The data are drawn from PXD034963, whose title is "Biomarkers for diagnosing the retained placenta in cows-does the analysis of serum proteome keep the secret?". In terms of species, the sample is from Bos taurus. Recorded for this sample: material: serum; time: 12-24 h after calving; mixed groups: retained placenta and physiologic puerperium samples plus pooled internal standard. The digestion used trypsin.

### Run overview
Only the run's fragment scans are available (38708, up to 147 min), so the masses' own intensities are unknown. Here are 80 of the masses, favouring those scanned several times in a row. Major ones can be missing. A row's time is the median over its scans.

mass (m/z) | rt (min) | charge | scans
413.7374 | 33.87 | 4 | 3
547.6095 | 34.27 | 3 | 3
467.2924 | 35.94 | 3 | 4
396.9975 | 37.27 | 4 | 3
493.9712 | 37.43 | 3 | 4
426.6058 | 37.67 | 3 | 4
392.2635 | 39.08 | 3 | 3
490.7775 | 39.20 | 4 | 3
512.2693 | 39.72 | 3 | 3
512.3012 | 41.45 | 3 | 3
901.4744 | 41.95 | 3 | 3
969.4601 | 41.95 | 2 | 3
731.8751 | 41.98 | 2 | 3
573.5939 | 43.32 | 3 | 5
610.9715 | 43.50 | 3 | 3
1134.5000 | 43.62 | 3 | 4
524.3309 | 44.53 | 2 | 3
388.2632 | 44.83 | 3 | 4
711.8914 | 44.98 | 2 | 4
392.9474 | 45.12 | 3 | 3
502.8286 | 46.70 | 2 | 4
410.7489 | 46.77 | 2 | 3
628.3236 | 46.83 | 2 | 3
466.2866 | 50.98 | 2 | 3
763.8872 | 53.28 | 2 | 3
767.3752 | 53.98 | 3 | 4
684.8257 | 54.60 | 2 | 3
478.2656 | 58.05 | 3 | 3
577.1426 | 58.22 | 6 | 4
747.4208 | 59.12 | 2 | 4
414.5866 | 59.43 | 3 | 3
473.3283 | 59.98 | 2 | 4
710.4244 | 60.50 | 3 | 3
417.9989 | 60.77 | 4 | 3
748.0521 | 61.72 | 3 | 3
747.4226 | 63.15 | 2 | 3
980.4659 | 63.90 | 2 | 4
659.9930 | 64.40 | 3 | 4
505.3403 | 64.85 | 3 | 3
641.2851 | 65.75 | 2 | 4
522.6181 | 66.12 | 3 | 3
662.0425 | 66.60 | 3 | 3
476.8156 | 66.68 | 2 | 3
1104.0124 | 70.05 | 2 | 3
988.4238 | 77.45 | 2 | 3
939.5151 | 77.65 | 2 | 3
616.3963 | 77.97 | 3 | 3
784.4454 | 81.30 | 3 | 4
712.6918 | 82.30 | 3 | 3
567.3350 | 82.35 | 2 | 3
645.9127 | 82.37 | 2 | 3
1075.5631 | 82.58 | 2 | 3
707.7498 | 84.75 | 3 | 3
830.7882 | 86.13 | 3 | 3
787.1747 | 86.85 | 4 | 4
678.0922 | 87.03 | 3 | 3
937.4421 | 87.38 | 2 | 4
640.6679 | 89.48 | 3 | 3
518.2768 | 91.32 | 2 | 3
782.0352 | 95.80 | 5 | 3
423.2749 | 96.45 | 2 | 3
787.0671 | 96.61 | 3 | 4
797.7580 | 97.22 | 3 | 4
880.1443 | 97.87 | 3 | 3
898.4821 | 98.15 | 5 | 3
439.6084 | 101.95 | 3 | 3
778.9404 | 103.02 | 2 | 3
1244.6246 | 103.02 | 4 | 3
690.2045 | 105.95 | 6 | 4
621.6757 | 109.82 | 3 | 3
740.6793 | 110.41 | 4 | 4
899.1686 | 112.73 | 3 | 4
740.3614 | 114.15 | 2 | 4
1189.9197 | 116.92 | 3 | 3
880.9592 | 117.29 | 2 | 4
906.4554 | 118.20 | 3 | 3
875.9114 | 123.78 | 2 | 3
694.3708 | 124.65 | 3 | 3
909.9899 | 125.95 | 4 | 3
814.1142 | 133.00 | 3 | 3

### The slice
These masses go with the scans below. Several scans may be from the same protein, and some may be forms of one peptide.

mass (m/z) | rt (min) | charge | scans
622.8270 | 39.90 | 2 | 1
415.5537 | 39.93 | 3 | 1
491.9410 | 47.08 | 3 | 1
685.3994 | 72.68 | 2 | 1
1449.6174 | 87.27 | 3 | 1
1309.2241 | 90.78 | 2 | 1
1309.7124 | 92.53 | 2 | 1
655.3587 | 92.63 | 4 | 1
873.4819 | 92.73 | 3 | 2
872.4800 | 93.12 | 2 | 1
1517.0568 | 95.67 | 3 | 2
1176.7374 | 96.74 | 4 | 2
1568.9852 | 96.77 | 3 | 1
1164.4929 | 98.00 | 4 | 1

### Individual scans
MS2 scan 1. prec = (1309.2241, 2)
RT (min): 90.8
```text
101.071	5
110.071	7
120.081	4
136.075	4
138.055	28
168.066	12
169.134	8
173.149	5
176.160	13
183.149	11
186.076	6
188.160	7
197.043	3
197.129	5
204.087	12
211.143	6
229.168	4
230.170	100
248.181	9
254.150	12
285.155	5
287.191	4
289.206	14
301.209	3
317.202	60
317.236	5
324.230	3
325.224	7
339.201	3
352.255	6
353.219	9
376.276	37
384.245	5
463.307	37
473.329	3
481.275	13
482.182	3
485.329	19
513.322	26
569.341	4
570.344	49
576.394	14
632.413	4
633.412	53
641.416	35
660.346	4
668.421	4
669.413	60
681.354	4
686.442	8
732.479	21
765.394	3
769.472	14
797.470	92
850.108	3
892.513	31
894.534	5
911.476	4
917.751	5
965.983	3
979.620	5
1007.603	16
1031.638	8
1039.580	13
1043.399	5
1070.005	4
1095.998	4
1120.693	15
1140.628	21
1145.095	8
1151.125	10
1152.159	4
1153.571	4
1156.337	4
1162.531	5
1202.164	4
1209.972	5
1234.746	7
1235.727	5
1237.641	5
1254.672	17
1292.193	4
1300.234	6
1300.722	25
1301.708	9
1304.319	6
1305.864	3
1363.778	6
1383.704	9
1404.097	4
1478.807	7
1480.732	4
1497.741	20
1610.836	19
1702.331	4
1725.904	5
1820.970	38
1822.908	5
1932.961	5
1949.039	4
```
Annotation:
376.276	y1+ +K[TMT6plex]
463.307	y2+ +S
576.394	y3+ +L
633.412	y4+ +G
732.479	y5+ +V
892.513	y6+ +C[Carbamidomethyl]
1039.580	y7+ +F
1140.628	y8+ +T
1254.672	y9+ +N
1383.704	y10+ +E
1497.741	y11+ +N
1610.836	y12+ +L
1820.970	y14+ +PI
1949.039	y15+ +Q
1151.125	y19++
317.202	b1+ +[TMT6plex]-S
513.322	b3+ +PV
570.344	b4+ +G
669.413	b5+ +V
797.470	b6+ +Q
1007.603	b8+ +PI
1120.693	b9+ +L
1234.746	b10+ +N
1363.778	b11+ +E
1237.641	y9-NH3+
1480.732	y11-NH3+
289.206	a1+
485.329	a3+
641.416	a5+
769.472	a6+
1300.722	parent-NH3++
169.134	int(PV-CO)
183.149	int(PI-CO)
197.129	int(PV)
211.143	int(PI)
254.150	int(PVG)
285.155	int(GVQ)
324.230	int(PIL)
339.201	int(QPI)
353.219	int(PVGV)
481.275	int(PVGVQ)
681.354	int(PILNEN)
101.071	imm(Q)
120.081	imm(F)
230.170	cleaved tag
Peptide call: [TMT6plex]-SPVGVQPILNENTFC[Carbamidomethyl]VGLSK[TMT6plex]
ID confidence: firm
Runners-up: none in contention
Source protein: Haptoglobin (HP, Q2TBU0)

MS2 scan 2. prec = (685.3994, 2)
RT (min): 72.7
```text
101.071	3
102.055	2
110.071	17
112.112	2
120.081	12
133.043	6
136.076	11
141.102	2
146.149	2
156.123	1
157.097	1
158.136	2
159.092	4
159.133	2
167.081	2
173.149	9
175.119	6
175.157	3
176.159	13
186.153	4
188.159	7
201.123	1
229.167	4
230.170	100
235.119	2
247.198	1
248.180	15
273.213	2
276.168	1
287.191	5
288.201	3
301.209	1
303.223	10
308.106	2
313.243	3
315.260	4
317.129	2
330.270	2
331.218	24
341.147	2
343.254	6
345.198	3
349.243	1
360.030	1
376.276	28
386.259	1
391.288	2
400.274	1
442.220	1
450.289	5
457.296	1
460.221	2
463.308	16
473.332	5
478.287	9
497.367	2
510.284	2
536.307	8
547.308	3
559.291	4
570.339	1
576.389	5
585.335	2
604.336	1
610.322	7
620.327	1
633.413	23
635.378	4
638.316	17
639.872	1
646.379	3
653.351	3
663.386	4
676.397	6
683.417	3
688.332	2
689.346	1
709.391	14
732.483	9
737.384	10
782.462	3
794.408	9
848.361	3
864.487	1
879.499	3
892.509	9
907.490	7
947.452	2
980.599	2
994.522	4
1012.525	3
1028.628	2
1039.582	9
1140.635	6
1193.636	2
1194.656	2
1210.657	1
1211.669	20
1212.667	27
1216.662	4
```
Against scan 1, this peptide measures about 1247.65 Da lighter. Recurring here: that scan's y1+, y2+, y3+, y4+, y5+, y6+ and y7+.
Annotation:
376.276	y1+ +K[TMT6plex]
463.308	y2+ +S
576.389	y3+ +L
633.413	y4+ +G
732.483	y5+ +V
892.509	y6+ +C[Carbamidomethyl]
1039.582	y7+ +F
331.218	b1+ +[TMT6plex]-T
478.287	b2+ +F
638.316	b3+ +C[Carbamidomethyl]
737.384	b4+ +V
794.408	b5+ +G
907.490	b6+ +L
994.522	b7+ +S
303.223	a1+
450.289	a2+
610.322	a3+
709.391	a4+
879.499	a6+
676.397	parent-H2O++
317.129	int(C[Carbamidomethyl]VG)
120.081	imm(F)
133.043	imm(C(cam))
230.170	cleaved tag
Peptide call: [TMT6plex]-TFC[Carbamidomethyl]VGLSK[TMT6plex]
ID confidence: firm
Runners-up: none in contention
Source protein: Haptoglobin (HP, Q2TBU0)

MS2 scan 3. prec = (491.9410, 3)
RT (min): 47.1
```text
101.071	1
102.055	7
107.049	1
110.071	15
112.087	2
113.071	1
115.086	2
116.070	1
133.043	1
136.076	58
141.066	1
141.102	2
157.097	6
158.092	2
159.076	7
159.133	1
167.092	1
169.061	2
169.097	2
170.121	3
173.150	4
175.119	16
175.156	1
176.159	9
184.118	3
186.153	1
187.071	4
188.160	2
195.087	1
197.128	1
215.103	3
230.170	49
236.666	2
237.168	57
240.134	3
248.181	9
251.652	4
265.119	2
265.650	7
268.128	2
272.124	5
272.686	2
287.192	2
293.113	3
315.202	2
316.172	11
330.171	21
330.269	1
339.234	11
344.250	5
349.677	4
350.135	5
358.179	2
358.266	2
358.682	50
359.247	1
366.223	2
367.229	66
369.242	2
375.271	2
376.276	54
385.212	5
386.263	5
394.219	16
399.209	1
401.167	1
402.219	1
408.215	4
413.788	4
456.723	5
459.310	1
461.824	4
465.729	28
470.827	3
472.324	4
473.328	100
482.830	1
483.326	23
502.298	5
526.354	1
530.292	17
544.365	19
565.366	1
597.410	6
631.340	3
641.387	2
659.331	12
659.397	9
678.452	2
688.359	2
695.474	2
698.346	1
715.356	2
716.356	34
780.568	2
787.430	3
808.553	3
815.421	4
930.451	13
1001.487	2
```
Annotation:
376.276	y1+ +K[TMT6plex]
473.328	y2+ +P
237.168	y2++
544.365	y3+ +A
272.686	y3++
659.397	y4+ +D
367.229	b1+ +[TMT6plex]-H
184.118	b1++
530.292	b2+ +Y
265.650	b2++
659.331	b3+ +E
330.171	b3++
716.356	b4+ +G
358.682	b4++
815.421	b5+ +V
408.215	b5++
930.451	b6+ +D
465.729	b6++
1001.487	b7+ +A
358.266	y1-H2O+
359.247	y1-NH3+
526.354	y3-H2O+
641.387	y4-H2O+
698.346	b4-H2O+
349.677	b4-H2O++
399.209	b5-H2O++
456.723	b6-H2O++
339.234	a1+
502.298	a2+
631.340	a3+
688.359	a4+
787.430	a5+
141.102	int(AP-CO)
157.097	int(GV)
159.076	int(EG-CO)
169.061	int(EG-H2O)
169.097	int(AP)
187.071	int(EG)
215.103	int(VD)
265.119	int(YE-CO)
272.124	int(GVD)
293.113	int(YE)
350.135	int(YEG)
401.167	int(EGVD)
102.055	imm(E)
110.071	imm(H)
136.076	imm(Y)
230.170	cleaved tag
Peptide call: [TMT6plex]-HYEGVDAPK[TMT6plex]
ID confidence: firm
Runners-up: none in contention
Source protein: Haptoglobin (HP, Q2TBU0)

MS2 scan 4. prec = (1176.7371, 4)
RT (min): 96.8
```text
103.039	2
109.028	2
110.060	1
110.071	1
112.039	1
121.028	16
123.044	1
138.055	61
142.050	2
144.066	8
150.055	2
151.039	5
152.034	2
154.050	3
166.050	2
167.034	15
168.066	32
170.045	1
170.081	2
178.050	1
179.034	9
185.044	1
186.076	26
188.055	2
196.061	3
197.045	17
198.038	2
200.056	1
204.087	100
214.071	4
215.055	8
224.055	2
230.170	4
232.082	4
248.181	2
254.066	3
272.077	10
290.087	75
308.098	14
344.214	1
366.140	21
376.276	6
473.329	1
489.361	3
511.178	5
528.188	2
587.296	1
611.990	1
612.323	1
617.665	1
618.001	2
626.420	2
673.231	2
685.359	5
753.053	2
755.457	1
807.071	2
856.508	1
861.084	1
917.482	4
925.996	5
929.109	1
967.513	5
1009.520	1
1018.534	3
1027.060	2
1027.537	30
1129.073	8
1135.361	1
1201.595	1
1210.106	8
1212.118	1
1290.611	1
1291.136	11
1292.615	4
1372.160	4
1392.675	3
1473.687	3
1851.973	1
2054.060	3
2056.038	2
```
Annotation:
376.276	y1+ +K[TMT6plex]
489.361	y2+ +L
626.420	y3+ +H
755.457	y4+ +E
856.508	y5+ +T
344.214	b1+ +[TMT6plex]-N
587.296	b3+ +EN
138.055	HexNAc fragment
144.066	HexNAc fragment
168.066	HexNAc-2H2O
186.076	HexNAc-H2O
204.087	HexNAc
290.087	NeuGc-H2O
308.098	NeuGc
366.140	HexHexNAc
528.188	Hex2HexNAc
617.665	Y0+++
685.359	Y1+++
753.053	Y2+++
807.071	Y3+++
861.084	Y4+++
925.996	Y0++
1027.537	Y1++
1129.073	Y2++
1210.106	Y3++
1291.136	Y4++
1372.160	Y5++
2054.060	Y1+
110.071	imm(H)
230.170	cleaved tag
618.001	Y0+++ M+1
Peptide call: [TMT6plex]-NENFNFTEHLK[TMT6plex] plus an N-glycan near 2852 Da; its composition is open, taking the precursor as the M+1 isotope peak
ID confidence: good
Runners-up: none in contention
Source protein: Haptoglobin (HP, Q2TBU0)

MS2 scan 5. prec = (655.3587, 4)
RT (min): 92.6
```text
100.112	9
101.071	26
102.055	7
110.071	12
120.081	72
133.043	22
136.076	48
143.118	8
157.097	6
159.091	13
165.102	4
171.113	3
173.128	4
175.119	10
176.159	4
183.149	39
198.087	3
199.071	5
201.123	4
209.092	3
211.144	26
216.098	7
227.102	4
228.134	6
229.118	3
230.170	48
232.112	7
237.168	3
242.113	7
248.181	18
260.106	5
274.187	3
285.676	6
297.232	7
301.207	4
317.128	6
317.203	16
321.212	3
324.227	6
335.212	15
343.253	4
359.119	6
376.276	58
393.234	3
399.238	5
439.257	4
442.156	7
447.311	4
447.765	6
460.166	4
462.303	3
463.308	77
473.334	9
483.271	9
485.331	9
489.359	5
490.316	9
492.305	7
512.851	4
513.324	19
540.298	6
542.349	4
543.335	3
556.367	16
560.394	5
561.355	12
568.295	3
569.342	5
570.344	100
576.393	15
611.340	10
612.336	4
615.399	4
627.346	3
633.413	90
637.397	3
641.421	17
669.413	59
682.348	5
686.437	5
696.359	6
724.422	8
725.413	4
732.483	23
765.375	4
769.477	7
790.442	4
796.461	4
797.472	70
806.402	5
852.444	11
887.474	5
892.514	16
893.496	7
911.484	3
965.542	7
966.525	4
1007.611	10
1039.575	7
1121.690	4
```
Compared with scan 1, this peptide measures about 0.97 Da heavier. Shared peaks include scan 1's b8+, y1+, y2+, y3+, y4+, y5+, y6+ and y7+.
Annotation:
376.276	y1+ +K[TMT6plex]
463.308	y2+ +S
576.393	y3+ +L
633.413	y4+ +G
732.483	y5+ +V
892.514	y6+ +C[Carbamidomethyl]
1039.575	y7+ +F
911.484	y14++
317.203	b1+ +[TMT6plex]-S
513.324	b3+ +PV
570.344	b4+ +G
669.413	b5+ +V
797.472	b6+ +Q
1007.611	b8+ +PI
615.399	y4-H2O+
485.331	a3+
542.349	a4+
641.421	a5+
769.477	a6+
143.118	int(GL-CO)
157.097	int(VG)
171.113	int(GL)
173.128	int(LS-CO)
183.149	int(PI-CO)
198.087	int(NT-H2O)
201.123	int(LS)
211.144	int(PI)
216.098	int(NT)
228.134	int(VQ)
229.118	int(LN[Deamidated])
232.112	int(C[Carbamidomethyl]V-CO)
260.106	int(C[Carbamidomethyl]V)
317.128	int(C[Carbamidomethyl]VG)
324.227	int(PIL)
359.119	int(N[Deamidated]EN)
439.257	int(PILN[Deamidated])
460.166	int(N[Deamidated]ENT)
568.295	int(PILN[Deamidated]E)
101.071	imm(Q)
102.055	imm(E)
120.081	imm(F)
133.043	imm(C(cam))
230.170	cleaved tag
Peptide call: [TMT6plex]-SPVGVQPILN[Deamidated]ENTFC[Carbamidomethyl]VGLSK[TMT6plex]
ID confidence: tentative
Runners-up: [TMT6plex]-SPVGVQPILNEN[Deamidated]TFC[Carbamidomethyl]VGLSK[TMT6plex] (tentative)
Too few site-determining ions to place the modification firmly.
Source protein: Haptoglobin (HP, Q2TBU0)

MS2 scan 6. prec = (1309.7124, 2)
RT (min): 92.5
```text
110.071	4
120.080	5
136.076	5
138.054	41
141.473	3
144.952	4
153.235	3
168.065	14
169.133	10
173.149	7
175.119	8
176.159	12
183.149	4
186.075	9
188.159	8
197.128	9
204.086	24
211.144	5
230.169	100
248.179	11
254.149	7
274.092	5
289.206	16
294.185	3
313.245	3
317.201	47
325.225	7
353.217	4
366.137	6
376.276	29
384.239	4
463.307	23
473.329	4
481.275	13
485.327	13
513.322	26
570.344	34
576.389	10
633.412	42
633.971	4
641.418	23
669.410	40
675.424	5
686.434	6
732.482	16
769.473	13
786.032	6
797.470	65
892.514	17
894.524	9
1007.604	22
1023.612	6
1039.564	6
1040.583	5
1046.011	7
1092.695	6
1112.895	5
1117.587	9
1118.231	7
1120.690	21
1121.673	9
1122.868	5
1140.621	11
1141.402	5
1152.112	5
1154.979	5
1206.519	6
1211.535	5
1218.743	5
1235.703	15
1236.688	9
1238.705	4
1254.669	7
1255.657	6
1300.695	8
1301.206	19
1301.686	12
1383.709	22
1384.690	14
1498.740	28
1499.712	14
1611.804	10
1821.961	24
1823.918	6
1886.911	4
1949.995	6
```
Relative to scan 1, this peptide measures about 0.98 Da heavier. Shared peaks include scan 1's y2+, y3+, y4+, y5+, y6+, y8+, y9+ and y10+. Shifted by that mass: scan 1's b10+ to 1235.703, y11+ to 1498.740, y12+ to 1611.804, y14+ to 1821.961, y15+ to 1949.995.
Annotation:
376.276	y1+ +K[TMT6plex]
463.307	y2+ +S
576.389	y3+ +L
633.412	y4+ +G
732.482	y5+ +V
892.514	y6+ +C[Carbamidomethyl]
1140.621	y8+ +TF
1254.669	y9+ +N
1383.709	y10+ +E
1498.740	y11+ +N[Deamidated]
1611.804	y12+ +L
1821.961	y14+ +PI
1949.995	y15+ +Q
317.201	b1+ +[TMT6plex]-S
513.322	b3+ +PV
570.344	b4+ +G
669.410	b5+ +V
797.470	b6+ +Q
894.524	b7+ +P
1007.604	b8+ +I
1120.690	b9+ +L
1235.703	b10+ +N[Deamidated]
289.206	a1+
485.327	a3+
641.418	a5+
769.473	a6+
1092.695	a9+
1300.695	parent-H2O++
1301.206	parent-NH3++
169.133	int(PV-CO)
183.149	int(PI-CO)
197.128	int(PV)
211.144	int(PI)
254.149	int(PVG)
353.217	int(PVGV)
481.275	int(PVGVQ)
120.080	imm(F)
230.169	cleaved tag
Peptide call: [TMT6plex]-SPVGVQPILN[Deamidated]ENTFC[Carbamidomethyl]VGLSK[TMT6plex]
ID confidence: good
Runners-up: none in contention
Source protein: Haptoglobin (HP, Q2TBU0)

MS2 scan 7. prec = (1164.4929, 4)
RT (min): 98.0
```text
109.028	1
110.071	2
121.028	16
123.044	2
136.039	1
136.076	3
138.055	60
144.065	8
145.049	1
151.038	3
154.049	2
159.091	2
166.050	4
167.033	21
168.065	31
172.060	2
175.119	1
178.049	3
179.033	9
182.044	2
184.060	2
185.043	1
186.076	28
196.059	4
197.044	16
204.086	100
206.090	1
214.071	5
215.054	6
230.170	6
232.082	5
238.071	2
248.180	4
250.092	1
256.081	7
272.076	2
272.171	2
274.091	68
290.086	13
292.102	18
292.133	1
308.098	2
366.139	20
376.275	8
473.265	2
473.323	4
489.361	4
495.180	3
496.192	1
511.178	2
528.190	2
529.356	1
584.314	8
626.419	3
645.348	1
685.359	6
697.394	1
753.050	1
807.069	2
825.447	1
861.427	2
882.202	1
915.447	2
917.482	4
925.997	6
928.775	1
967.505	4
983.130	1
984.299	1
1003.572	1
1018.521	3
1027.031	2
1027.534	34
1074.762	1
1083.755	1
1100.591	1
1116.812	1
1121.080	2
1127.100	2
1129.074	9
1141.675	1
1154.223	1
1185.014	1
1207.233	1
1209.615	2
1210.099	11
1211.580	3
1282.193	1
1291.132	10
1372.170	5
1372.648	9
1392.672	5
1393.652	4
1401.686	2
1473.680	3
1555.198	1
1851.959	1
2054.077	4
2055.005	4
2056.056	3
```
Annotation:
376.275	y1+ +K[TMT6plex]
489.361	y2+ +L
626.419	y3+ +H
1003.572	y6+ +FTE
473.265	b2+ +[TMT6plex]-NE
1100.591	y7-NH3+
138.055	HexNAc fragment
144.065	HexNAc fragment
168.065	HexNAc-2H2O
186.076	HexNAc-H2O
204.086	HexNAc
274.091	NeuAc-H2O
292.102	NeuAc
366.139	HexHexNAc
528.190	Hex2HexNAc
685.359	Y1+++
753.050	Y2+++
807.069	Y3+++
925.997	Y0++
1027.534	Y1++
1129.074	Y2++
1210.099	Y3++
1291.132	Y4++
1372.170	Y5++
2054.077	Y1+
110.071	imm(H)
230.170	cleaved tag
Peptide call: [TMT6plex]-NENFNFTEHLK[TMT6plex] carrying about 2804 Da of N-glycan of unsettled composition
ID confidence: good
Runners-up: none in contention
Source protein: Haptoglobin (HP, Q2TBU0)

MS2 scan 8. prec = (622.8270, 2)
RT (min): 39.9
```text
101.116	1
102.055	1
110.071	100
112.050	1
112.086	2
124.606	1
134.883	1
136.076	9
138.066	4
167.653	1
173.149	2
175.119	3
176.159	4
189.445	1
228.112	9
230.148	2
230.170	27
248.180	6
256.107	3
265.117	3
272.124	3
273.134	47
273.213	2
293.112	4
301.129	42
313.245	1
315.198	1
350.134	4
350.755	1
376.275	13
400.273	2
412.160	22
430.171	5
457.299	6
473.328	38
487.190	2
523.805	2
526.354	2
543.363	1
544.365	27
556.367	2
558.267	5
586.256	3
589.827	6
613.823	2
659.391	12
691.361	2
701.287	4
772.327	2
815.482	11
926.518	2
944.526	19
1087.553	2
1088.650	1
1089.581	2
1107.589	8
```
Relative to scan 3, this peptide measures about 229.16 Da lighter. Shared peaks include scan 3's y1+, y2+, y3+ and y4+. Shifted by that mass: scan 3's b2+ to 301.129, b3+ to 430.171, b4+ to 487.190, b5+ to 586.256, b6+ to 701.287.
Annotation:
376.275	y1+ +K[TMT6plex]
473.328	y2+ +P
544.365	y3+ +A
659.391	y4+ +D
815.482	y6+ +GV
944.526	y7+ +E
1107.589	y8+ +Y
301.129	b2+ +HY
430.171	b3+ +E
487.190	b4+ +G
586.256	b5+ +V
701.287	b6+ +D
772.327	b7+ +A
526.354	y3-H2O+
926.518	y7-H2O+
1089.581	y8-H2O+
412.160	b3-H2O+
273.134	a2+
558.267	a5+
613.823	parent-H2O++
265.117	int(YE-CO)
272.124	int(GVD)
293.112	int(YE)
350.134	int(YEG)
102.055	imm(E)
110.071	imm(H)
136.076	imm(Y)
230.170	cleaved tag
Peptide call: HYEGVDAPK[TMT6plex]
ID confidence: firm
Runners-up: none in contention
Source protein: Haptoglobin (HP, Q2TBU0)

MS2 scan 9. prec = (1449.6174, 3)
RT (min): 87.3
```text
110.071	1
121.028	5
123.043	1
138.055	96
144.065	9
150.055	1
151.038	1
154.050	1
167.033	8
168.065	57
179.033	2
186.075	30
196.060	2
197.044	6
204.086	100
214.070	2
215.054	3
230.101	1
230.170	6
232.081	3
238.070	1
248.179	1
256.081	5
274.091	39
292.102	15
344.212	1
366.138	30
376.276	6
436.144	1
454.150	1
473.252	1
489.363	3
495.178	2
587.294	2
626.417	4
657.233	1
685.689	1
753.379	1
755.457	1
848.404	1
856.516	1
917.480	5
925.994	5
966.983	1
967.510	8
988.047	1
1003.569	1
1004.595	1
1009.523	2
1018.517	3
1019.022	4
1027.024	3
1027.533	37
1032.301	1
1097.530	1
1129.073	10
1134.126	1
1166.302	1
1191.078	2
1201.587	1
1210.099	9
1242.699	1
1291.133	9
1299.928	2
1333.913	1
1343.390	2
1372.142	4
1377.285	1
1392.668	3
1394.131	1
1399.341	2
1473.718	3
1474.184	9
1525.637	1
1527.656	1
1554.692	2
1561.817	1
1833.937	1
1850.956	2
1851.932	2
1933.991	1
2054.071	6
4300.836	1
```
Annotation:
376.276	y1+ +K[TMT6plex]
489.363	y2+ +L
626.417	y3+ +H
755.457	y4+ +E
856.516	y5+ +T
1003.569	y6+ +F
344.212	b1+ +[TMT6plex]-N
473.252	b2+ +E
587.294	b3+ +N
848.404	b5+ +FN
138.055	HexNAc fragment
144.065	HexNAc fragment
168.065	HexNAc-2H2O
186.075	HexNAc-H2O
204.086	HexNAc
274.091	NeuAc-H2O
292.102	NeuAc
366.138	HexHexNAc
657.233	HexHexNAcNeuAc
925.994	Y0++
1027.533	Y1++
1129.073	Y2++
1210.099	Y3++
1291.133	Y4++
1372.142	Y5++
1850.956	Y0+
2054.071	Y1+
110.071	imm(H)
230.170	cleaved tag
Peptide call: [TMT6plex]-NENFN[Glycan:HexNAc4Hex5NeuAc3]FTEHLK[TMT6plex]
ID confidence: good
Runners-up: none in contention
Source protein: Haptoglobin (HP, Q2TBU0)

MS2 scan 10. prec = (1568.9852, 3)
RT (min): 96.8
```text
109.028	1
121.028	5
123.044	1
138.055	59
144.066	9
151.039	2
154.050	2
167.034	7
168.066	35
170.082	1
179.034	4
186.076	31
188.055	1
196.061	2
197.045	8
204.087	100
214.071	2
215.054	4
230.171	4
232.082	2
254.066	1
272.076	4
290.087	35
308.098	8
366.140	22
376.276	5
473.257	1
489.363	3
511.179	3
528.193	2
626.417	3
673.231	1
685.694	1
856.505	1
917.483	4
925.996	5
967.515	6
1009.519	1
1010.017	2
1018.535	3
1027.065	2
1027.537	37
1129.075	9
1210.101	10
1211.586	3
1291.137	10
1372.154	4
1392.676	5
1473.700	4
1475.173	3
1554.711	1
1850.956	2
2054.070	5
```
Annotation:
376.276	y1+ +K[TMT6plex]
489.363	y2+ +L
626.417	y3+ +H
856.505	y5+ +TE
473.257	b2+ +[TMT6plex]-NE
138.055	HexNAc fragment
144.066	HexNAc fragment
168.066	HexNAc-2H2O
186.076	HexNAc-H2O
204.087	HexNAc
290.087	NeuGc-H2O
308.098	NeuGc
366.140	HexHexNAc
528.193	Hex2HexNAc
925.996	Y0++
1027.537	Y1++
1129.075	Y2++
1210.101	Y3++
1291.137	Y4++
1372.154	Y5++
1850.956	Y0+
2054.070	Y1+
230.171	cleaved tag
Peptide call: [TMT6plex]-NENFNFTEHLK[TMT6plex] carrying about 2852 Da of N-glycan of unsettled composition, taking the precursor as the M+2 isotope peak
ID confidence: good
Runners-up: none in contention
Source protein: Haptoglobin (HP, Q2TBU0)

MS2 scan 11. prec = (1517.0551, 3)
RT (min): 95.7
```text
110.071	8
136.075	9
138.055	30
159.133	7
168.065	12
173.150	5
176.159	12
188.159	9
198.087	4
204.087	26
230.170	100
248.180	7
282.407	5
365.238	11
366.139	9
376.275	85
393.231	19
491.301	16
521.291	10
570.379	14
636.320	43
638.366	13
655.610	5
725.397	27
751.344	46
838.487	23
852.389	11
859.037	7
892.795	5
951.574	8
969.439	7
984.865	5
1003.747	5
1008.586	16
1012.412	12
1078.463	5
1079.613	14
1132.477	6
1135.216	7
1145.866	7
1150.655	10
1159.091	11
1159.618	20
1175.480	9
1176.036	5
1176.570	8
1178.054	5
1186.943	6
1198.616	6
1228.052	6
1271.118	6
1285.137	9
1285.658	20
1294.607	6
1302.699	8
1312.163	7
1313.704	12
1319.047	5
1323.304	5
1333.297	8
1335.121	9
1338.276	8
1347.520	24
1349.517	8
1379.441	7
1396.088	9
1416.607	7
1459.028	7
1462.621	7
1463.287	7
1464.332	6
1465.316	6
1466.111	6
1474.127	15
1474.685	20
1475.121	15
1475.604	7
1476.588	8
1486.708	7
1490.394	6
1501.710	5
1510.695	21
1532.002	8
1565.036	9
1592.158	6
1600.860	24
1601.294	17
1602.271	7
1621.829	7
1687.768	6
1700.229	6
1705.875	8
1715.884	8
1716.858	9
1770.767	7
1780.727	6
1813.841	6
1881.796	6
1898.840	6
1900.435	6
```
Annotation:
376.275	y1+ +K[TMT6plex]
491.301	y2+ +D
638.366	y3+ +F
725.397	y4+ +S
838.487	y5+ +L
951.574	y6+ +I
1008.586	y7+ +G
1079.613	y8+ +A
1150.655	y9+ +A
1313.704	y10+ +Y
1600.860	y12+ +TW
1715.884	y13+ +D
1159.091	y16++ +K[TMT6plex]ED
1285.137	y18++ +HD
393.231	b1+ +[TMT6plex]-Y
521.291	b2+ +Q
636.320	b3+ +D
751.344	b4+ +D
852.389	b5+ +T
1012.412	b6+ +C[Carbamidomethyl]
1175.480	b7+ +Y
1347.520	b9+ +GD
1475.604	b11+ +AG
1780.727	b14+ +SAF
1294.607	b19++
1474.127	b22++ +EDD
1813.841	y14-NH3+
365.238	a1+
1510.695	parent-NH3+++
110.071	imm(H)
136.075	imm(Y)
230.170	cleaved tag
Peptide call: [TMT6plex]-YQDDTC[Carbamidomethyl]YGDAGSAFVVHDK[TMT6plex]EDDTWYAAGILSFDK[TMT6plex] picked at isotope +2
ID confidence: firm
Runners-up: none in contention
Source protein: Haptoglobin (HP, Q2TBU0)

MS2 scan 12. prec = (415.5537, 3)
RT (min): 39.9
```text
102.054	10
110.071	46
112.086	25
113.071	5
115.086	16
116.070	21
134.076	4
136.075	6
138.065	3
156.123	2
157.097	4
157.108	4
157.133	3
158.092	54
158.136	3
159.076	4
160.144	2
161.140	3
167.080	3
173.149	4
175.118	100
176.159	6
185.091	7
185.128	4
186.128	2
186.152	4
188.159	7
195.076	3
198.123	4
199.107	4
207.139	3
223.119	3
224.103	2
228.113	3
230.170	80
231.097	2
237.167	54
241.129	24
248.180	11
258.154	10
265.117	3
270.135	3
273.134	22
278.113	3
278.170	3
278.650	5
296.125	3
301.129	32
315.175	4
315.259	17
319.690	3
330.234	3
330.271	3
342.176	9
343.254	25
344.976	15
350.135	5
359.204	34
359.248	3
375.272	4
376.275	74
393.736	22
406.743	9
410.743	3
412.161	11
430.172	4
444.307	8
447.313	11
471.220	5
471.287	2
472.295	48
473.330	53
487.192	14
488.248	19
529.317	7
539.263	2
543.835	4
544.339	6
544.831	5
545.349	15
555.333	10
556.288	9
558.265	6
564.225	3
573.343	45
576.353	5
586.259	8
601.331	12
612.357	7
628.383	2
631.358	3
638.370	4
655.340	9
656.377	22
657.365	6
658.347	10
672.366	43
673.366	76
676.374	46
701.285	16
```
Same neutral mass as scan 8, in a different charge state and at about the same time. The peaks in common include that scan's b2+, b3+, b4+, b5+, b6+, y1+ and y2+.
Annotation:
376.275	y1+ +K[TMT6plex]
473.330	y2+ +P
237.167	y2++
301.129	b2+ +HY
430.172	b3+ +E
487.192	b4+ +G
586.259	b5+ +V
701.285	b6+ +D
359.248	y1-NH3+
412.161	b3-H2O+
273.134	a2+
558.265	a5+
350.135	int(YEG)
102.054	imm(E)
110.071	imm(H)
136.075	imm(Y)
230.170	cleaved tag
Peptide call: HYEGVDAPK[TMT6plex]
ID confidence: firm
Runners-up: none in contention
Source protein: Haptoglobin (HP, Q2TBU0)

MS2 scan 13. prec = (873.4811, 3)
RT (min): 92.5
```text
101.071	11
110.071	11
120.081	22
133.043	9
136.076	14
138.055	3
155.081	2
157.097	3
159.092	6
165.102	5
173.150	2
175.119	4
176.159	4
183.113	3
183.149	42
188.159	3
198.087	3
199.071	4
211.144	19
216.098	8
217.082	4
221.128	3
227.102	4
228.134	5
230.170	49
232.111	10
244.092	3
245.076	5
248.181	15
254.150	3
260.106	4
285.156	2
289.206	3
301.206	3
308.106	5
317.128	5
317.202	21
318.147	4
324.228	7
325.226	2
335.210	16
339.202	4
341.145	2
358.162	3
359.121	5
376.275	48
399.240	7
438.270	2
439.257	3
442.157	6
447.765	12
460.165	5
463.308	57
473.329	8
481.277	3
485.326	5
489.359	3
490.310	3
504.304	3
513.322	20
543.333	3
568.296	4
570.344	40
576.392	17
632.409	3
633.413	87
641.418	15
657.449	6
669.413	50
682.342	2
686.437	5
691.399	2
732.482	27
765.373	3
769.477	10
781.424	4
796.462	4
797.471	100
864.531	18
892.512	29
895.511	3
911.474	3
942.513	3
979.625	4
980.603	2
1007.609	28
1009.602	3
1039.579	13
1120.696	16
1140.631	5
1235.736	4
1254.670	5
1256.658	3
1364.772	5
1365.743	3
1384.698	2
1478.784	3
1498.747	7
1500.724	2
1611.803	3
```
Same neutral mass as scan 6, at another charge and at about the same time. The peaks in common include scan 6's y2+, y3+, y4+, y5+, y6+, y8+, y9+ and y11+.
Annotation:
376.275	y1+ +K[TMT6plex]
463.308	y2+ +S
576.392	y3+ +L
633.413	y4+ +G
732.482	y5+ +V
892.512	y6+ +C[Carbamidomethyl]
1039.579	y7+ +F
1140.631	y8+ +T
1254.670	y9+ +N
1498.747	y11+ +N[Deamidated]E
317.202	b1+ +[TMT6plex]-S
513.322	b3+ +PV
570.344	b4+ +G
669.413	b5+ +V
797.471	b6+ +Q
1007.609	b8+ +PI
1120.696	b9+ +L
1364.772	b11+ +N[Deamidated]E
289.206	a1+
485.326	a3+
641.418	a5+
769.477	a6+
157.097	int(VG)
183.149	int(PI-CO)
198.087	int(NT-H2O)
211.144	int(PI)
216.098	int(NT)
217.082	int(N[Deamidated]E-CO)
228.134	int(VQ)
232.111	int(C[Carbamidomethyl]V-CO)
244.092	int(EN)
245.076	int(N[Deamidated]E)
254.150	int(PVG)
260.106	int(C[Carbamidomethyl]V)
285.156	int(GVQ)
308.106	int(FC[Carbamidomethyl])
317.128	int(C[Carbamidomethyl]VG)
324.228	int(PIL)
339.202	int(QPI)
358.162	int(LN[Deamidated]E)
359.121	int(N[Deamidated]EN)
438.270	int(VQPI)
439.257	int(PILN[Deamidated])
460.165	int(N[Deamidated]ENT)
481.277	int(PVGVQ)
568.296	int(PILN[Deamidated]E)
682.342	int(PILN[Deamidated]EN)
101.071	imm(Q)
120.081	imm(F)
133.043	imm(C(cam))
230.170	cleaved tag
Peptide call: [TMT6plex]-SPVGVQPILN[Deamidated]ENTFC[Carbamidomethyl]VGLSK[TMT6plex]
ID confidence: good
Runners-up: none in contention
Source protein: Haptoglobin (HP, Q2TBU0)

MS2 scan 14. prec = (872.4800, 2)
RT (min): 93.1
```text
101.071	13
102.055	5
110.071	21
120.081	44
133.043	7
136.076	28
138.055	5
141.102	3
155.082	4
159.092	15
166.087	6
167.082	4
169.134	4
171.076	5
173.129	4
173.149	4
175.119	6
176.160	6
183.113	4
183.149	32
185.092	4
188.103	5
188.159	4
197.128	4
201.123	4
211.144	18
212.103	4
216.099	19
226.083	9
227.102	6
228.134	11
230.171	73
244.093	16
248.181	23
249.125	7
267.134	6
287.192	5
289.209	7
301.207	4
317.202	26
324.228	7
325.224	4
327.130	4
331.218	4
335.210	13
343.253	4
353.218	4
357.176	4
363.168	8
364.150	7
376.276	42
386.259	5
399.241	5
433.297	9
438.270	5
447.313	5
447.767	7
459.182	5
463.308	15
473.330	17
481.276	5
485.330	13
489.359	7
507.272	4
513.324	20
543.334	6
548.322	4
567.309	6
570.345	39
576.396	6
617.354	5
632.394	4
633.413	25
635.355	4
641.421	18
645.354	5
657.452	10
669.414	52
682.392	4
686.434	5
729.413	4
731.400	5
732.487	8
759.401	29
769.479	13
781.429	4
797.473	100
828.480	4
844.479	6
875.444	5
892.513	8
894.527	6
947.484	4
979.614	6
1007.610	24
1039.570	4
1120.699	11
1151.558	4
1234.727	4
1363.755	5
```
Relative to scan 1, this peptide measures about 873.49 Da lighter. Recurring here: scan 1's b1+, b3+, b4+, b5+, b6+, b8+, b9+ and b10+. Moved by the same mass: that scan's y7+ to 166.087 (y1+ here), y8+ to 267.134 (y2+ here), y14+ to 947.484 (y8+ here).
Annotation:
166.087	y1+ +F
267.134	y2+ +T
947.484	y8+
317.202	b1+ +[TMT6plex]-S
513.324	b3+ +PV
570.345	b4+ +G
669.414	b5+ +V
797.473	b6+ +Q
894.527	b7+ +P
1007.610	b8+ +I
1120.699	b9+ +L
1234.727	b10+ +N
249.125	y2-H2O+
363.168	y3-H2O+
364.150	y3-NH3+
289.209	a1+
386.259	a2+
485.330	a3+
641.421	a5+
769.479	a6+
979.614	a8+
324.228	int(PIL)
353.218	int(PVGV)
357.176	int(LNE)
438.270	int(VQPI)
459.182	int(NENT)
481.276	int(PVGVQ)
101.071	imm(Q)
102.055	imm(E)
120.081	imm(F)
230.171	cleaved tag
Peptide call: [TMT6plex]-SPVGVQPILNENTF
ID confidence: firm
Runners-up: none in contention
Source protein: Haptoglobin (HP, Q2TBU0)

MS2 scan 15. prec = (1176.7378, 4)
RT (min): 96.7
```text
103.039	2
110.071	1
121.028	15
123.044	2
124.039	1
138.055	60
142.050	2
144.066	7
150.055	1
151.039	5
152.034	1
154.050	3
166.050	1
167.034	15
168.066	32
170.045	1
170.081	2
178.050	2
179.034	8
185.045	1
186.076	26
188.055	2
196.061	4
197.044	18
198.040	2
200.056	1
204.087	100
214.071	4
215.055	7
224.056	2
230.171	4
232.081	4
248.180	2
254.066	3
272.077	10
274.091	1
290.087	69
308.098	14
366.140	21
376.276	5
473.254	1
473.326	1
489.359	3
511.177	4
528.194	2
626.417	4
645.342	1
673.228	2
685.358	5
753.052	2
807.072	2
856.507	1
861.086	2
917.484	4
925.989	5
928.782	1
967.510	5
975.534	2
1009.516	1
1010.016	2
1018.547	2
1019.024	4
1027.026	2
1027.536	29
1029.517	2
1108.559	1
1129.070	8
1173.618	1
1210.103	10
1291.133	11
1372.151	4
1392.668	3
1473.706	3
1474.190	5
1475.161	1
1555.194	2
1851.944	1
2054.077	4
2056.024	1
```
Annotation:
376.276	y1+ +K[TMT6plex]
489.359	y2+ +L
626.417	y3+ +H
856.507	y5+ +TE
473.254	b2+ +[TMT6plex]-NE
138.055	HexNAc fragment
144.066	HexNAc fragment
168.066	HexNAc-2H2O
186.076	HexNAc-H2O
204.087	HexNAc
290.087	NeuGc-H2O
308.098	NeuGc
366.140	HexHexNAc
528.194	Hex2HexNAc
685.358	Y1+++
753.052	Y2+++
807.072	Y3+++
861.086	Y4+++
925.989	Y0++
1027.536	Y1++
1129.070	Y2++
1210.103	Y3++
1291.133	Y4++
1372.151	Y5++
110.071	imm(H)
230.171	cleaved tag
Peptide call: [TMT6plex]-NENFNFTEHLK[TMT6plex] plus an N-glycan near 2852 Da; its composition is open, taking the precursor as the M+1 isotope peak
ID confidence: good
Runners-up: none in contention
Source protein: Haptoglobin (HP, Q2TBU0)

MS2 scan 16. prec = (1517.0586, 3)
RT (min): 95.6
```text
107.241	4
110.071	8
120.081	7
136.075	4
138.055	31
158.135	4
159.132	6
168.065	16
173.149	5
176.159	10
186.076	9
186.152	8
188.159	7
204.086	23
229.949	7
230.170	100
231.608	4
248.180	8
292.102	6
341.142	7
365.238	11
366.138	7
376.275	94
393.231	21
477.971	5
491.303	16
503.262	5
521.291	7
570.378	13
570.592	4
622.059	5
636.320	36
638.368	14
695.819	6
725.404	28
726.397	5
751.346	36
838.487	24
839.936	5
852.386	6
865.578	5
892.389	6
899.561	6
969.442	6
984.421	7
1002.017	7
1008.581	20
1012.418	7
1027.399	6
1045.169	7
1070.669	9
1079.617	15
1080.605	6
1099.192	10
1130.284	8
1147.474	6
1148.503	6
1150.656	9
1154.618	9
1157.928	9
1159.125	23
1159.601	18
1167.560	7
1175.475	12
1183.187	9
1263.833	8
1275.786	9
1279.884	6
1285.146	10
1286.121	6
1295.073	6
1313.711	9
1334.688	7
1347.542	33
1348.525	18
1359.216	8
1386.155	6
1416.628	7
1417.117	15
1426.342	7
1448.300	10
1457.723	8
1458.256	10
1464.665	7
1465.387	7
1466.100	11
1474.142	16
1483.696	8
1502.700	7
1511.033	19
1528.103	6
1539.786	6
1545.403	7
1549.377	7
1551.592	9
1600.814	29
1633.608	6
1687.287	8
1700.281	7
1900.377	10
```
Annotation:
376.275	y1+ +K[TMT6plex]
491.303	y2+ +D
638.368	y3+ +F
725.404	y4+ +S
838.487	y5+ +L
1008.581	y7+ +GI
1079.617	y8+ +A
1150.656	y9+ +A
1313.711	y10+ +Y
1159.125	y16++
1285.146	y18++ +HD
1334.688	y19++ +V
1600.814	y25++
393.231	b1+ +[TMT6plex]-Y
521.291	b2+ +Q
636.320	b3+ +D
751.346	b4+ +D
852.386	b5+ +T
1012.418	b6+ +C[Carbamidomethyl]
1175.475	b7+ +Y
1347.542	b9+ +GD
1416.628	b21++
1474.142	b22++ +D
1286.121	b19-NH3++
365.238	a1+
984.421	a6+
110.071	imm(H)
120.081	imm(F)
136.075	imm(Y)
230.170	cleaved tag
Peptide call: [TMT6plex]-YQDDTC[Carbamidomethyl]YGDAGSAFVVHDK[TMT6plex]EDDTWYAAGILSFDK[TMT6plex] picked at isotope +2
ID confidence: firm
Runners-up: none in contention
Source protein: Haptoglobin (HP, Q2TBU0)

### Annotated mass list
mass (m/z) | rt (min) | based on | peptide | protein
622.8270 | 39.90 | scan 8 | HYEGVDAPK[TMT6plex] | HP
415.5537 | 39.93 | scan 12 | HYEGVDAPK[TMT6plex] | HP
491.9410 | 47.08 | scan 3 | [TMT6plex]-HYEGVDAPK[TMT6plex] | HP
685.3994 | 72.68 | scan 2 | [TMT6plex]-TFC[Carbamidomethyl]VGLSK[TMT6plex] | HP
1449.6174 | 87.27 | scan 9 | [TMT6plex]-NENFN[Glycan:HexNAc4Hex5NeuAc3]FTEHLK[TMT6plex] | HP
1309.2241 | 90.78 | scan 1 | [TMT6plex]-SPVGVQPILNENTFC[Carbamidomethyl]VGLSK[TMT6plex] | HP
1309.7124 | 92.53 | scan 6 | [TMT6plex]-SPVGVQPILN[Deamidated]ENTFC[Carbamidomethyl]VGLSK[TMT6plex] | HP
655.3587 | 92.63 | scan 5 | [TMT6plex]-SPVGVQPILN[Deamidated]ENTFC[Carbamidomethyl]VGLSK[TMT6plex] (site uncertain) | HP
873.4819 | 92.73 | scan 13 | [TMT6plex]-SPVGVQPILN[Deamidated]ENTFC[Carbamidomethyl]VGLSK[TMT6plex] | HP
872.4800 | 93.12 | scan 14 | [TMT6plex]-SPVGVQPILNENTF | HP
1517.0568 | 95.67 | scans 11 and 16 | [TMT6plex]-YQDDTC[Carbamidomethyl]YGDAGSAFVVHDK[TMT6plex]EDDTWYAAGILSFDK[TMT6plex] picked at isotope +2 | HP
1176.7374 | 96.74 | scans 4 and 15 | [TMT6plex]-NENFNFTEHLK[TMT6plex], glycosylated (about 2852 Da of glycan, composition uncertain), taking the precursor as the M+1 isotope peak | HP
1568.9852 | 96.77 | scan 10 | [TMT6plex]-NENFNFTEHLK[TMT6plex] carrying about 2852 Da of N-glycan of unsettled composition, taking the precursor as the M+2 isotope peak | HP
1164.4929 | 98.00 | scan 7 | [TMT6plex]-NENFNFTEHLK[TMT6plex] plus an N-glycan near 2804 Da; its composition is open | HP

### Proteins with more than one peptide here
- Scans 1, 2, 3, 4, 5, 6, 7, 8, 9, 10, 11, 12, 13, 14, 15 and 16: 6 peptides of Haptoglobin (HP, Q2TBU0). These scans cover residues 282-292, 307-315 and 321-374 of its 401 residues.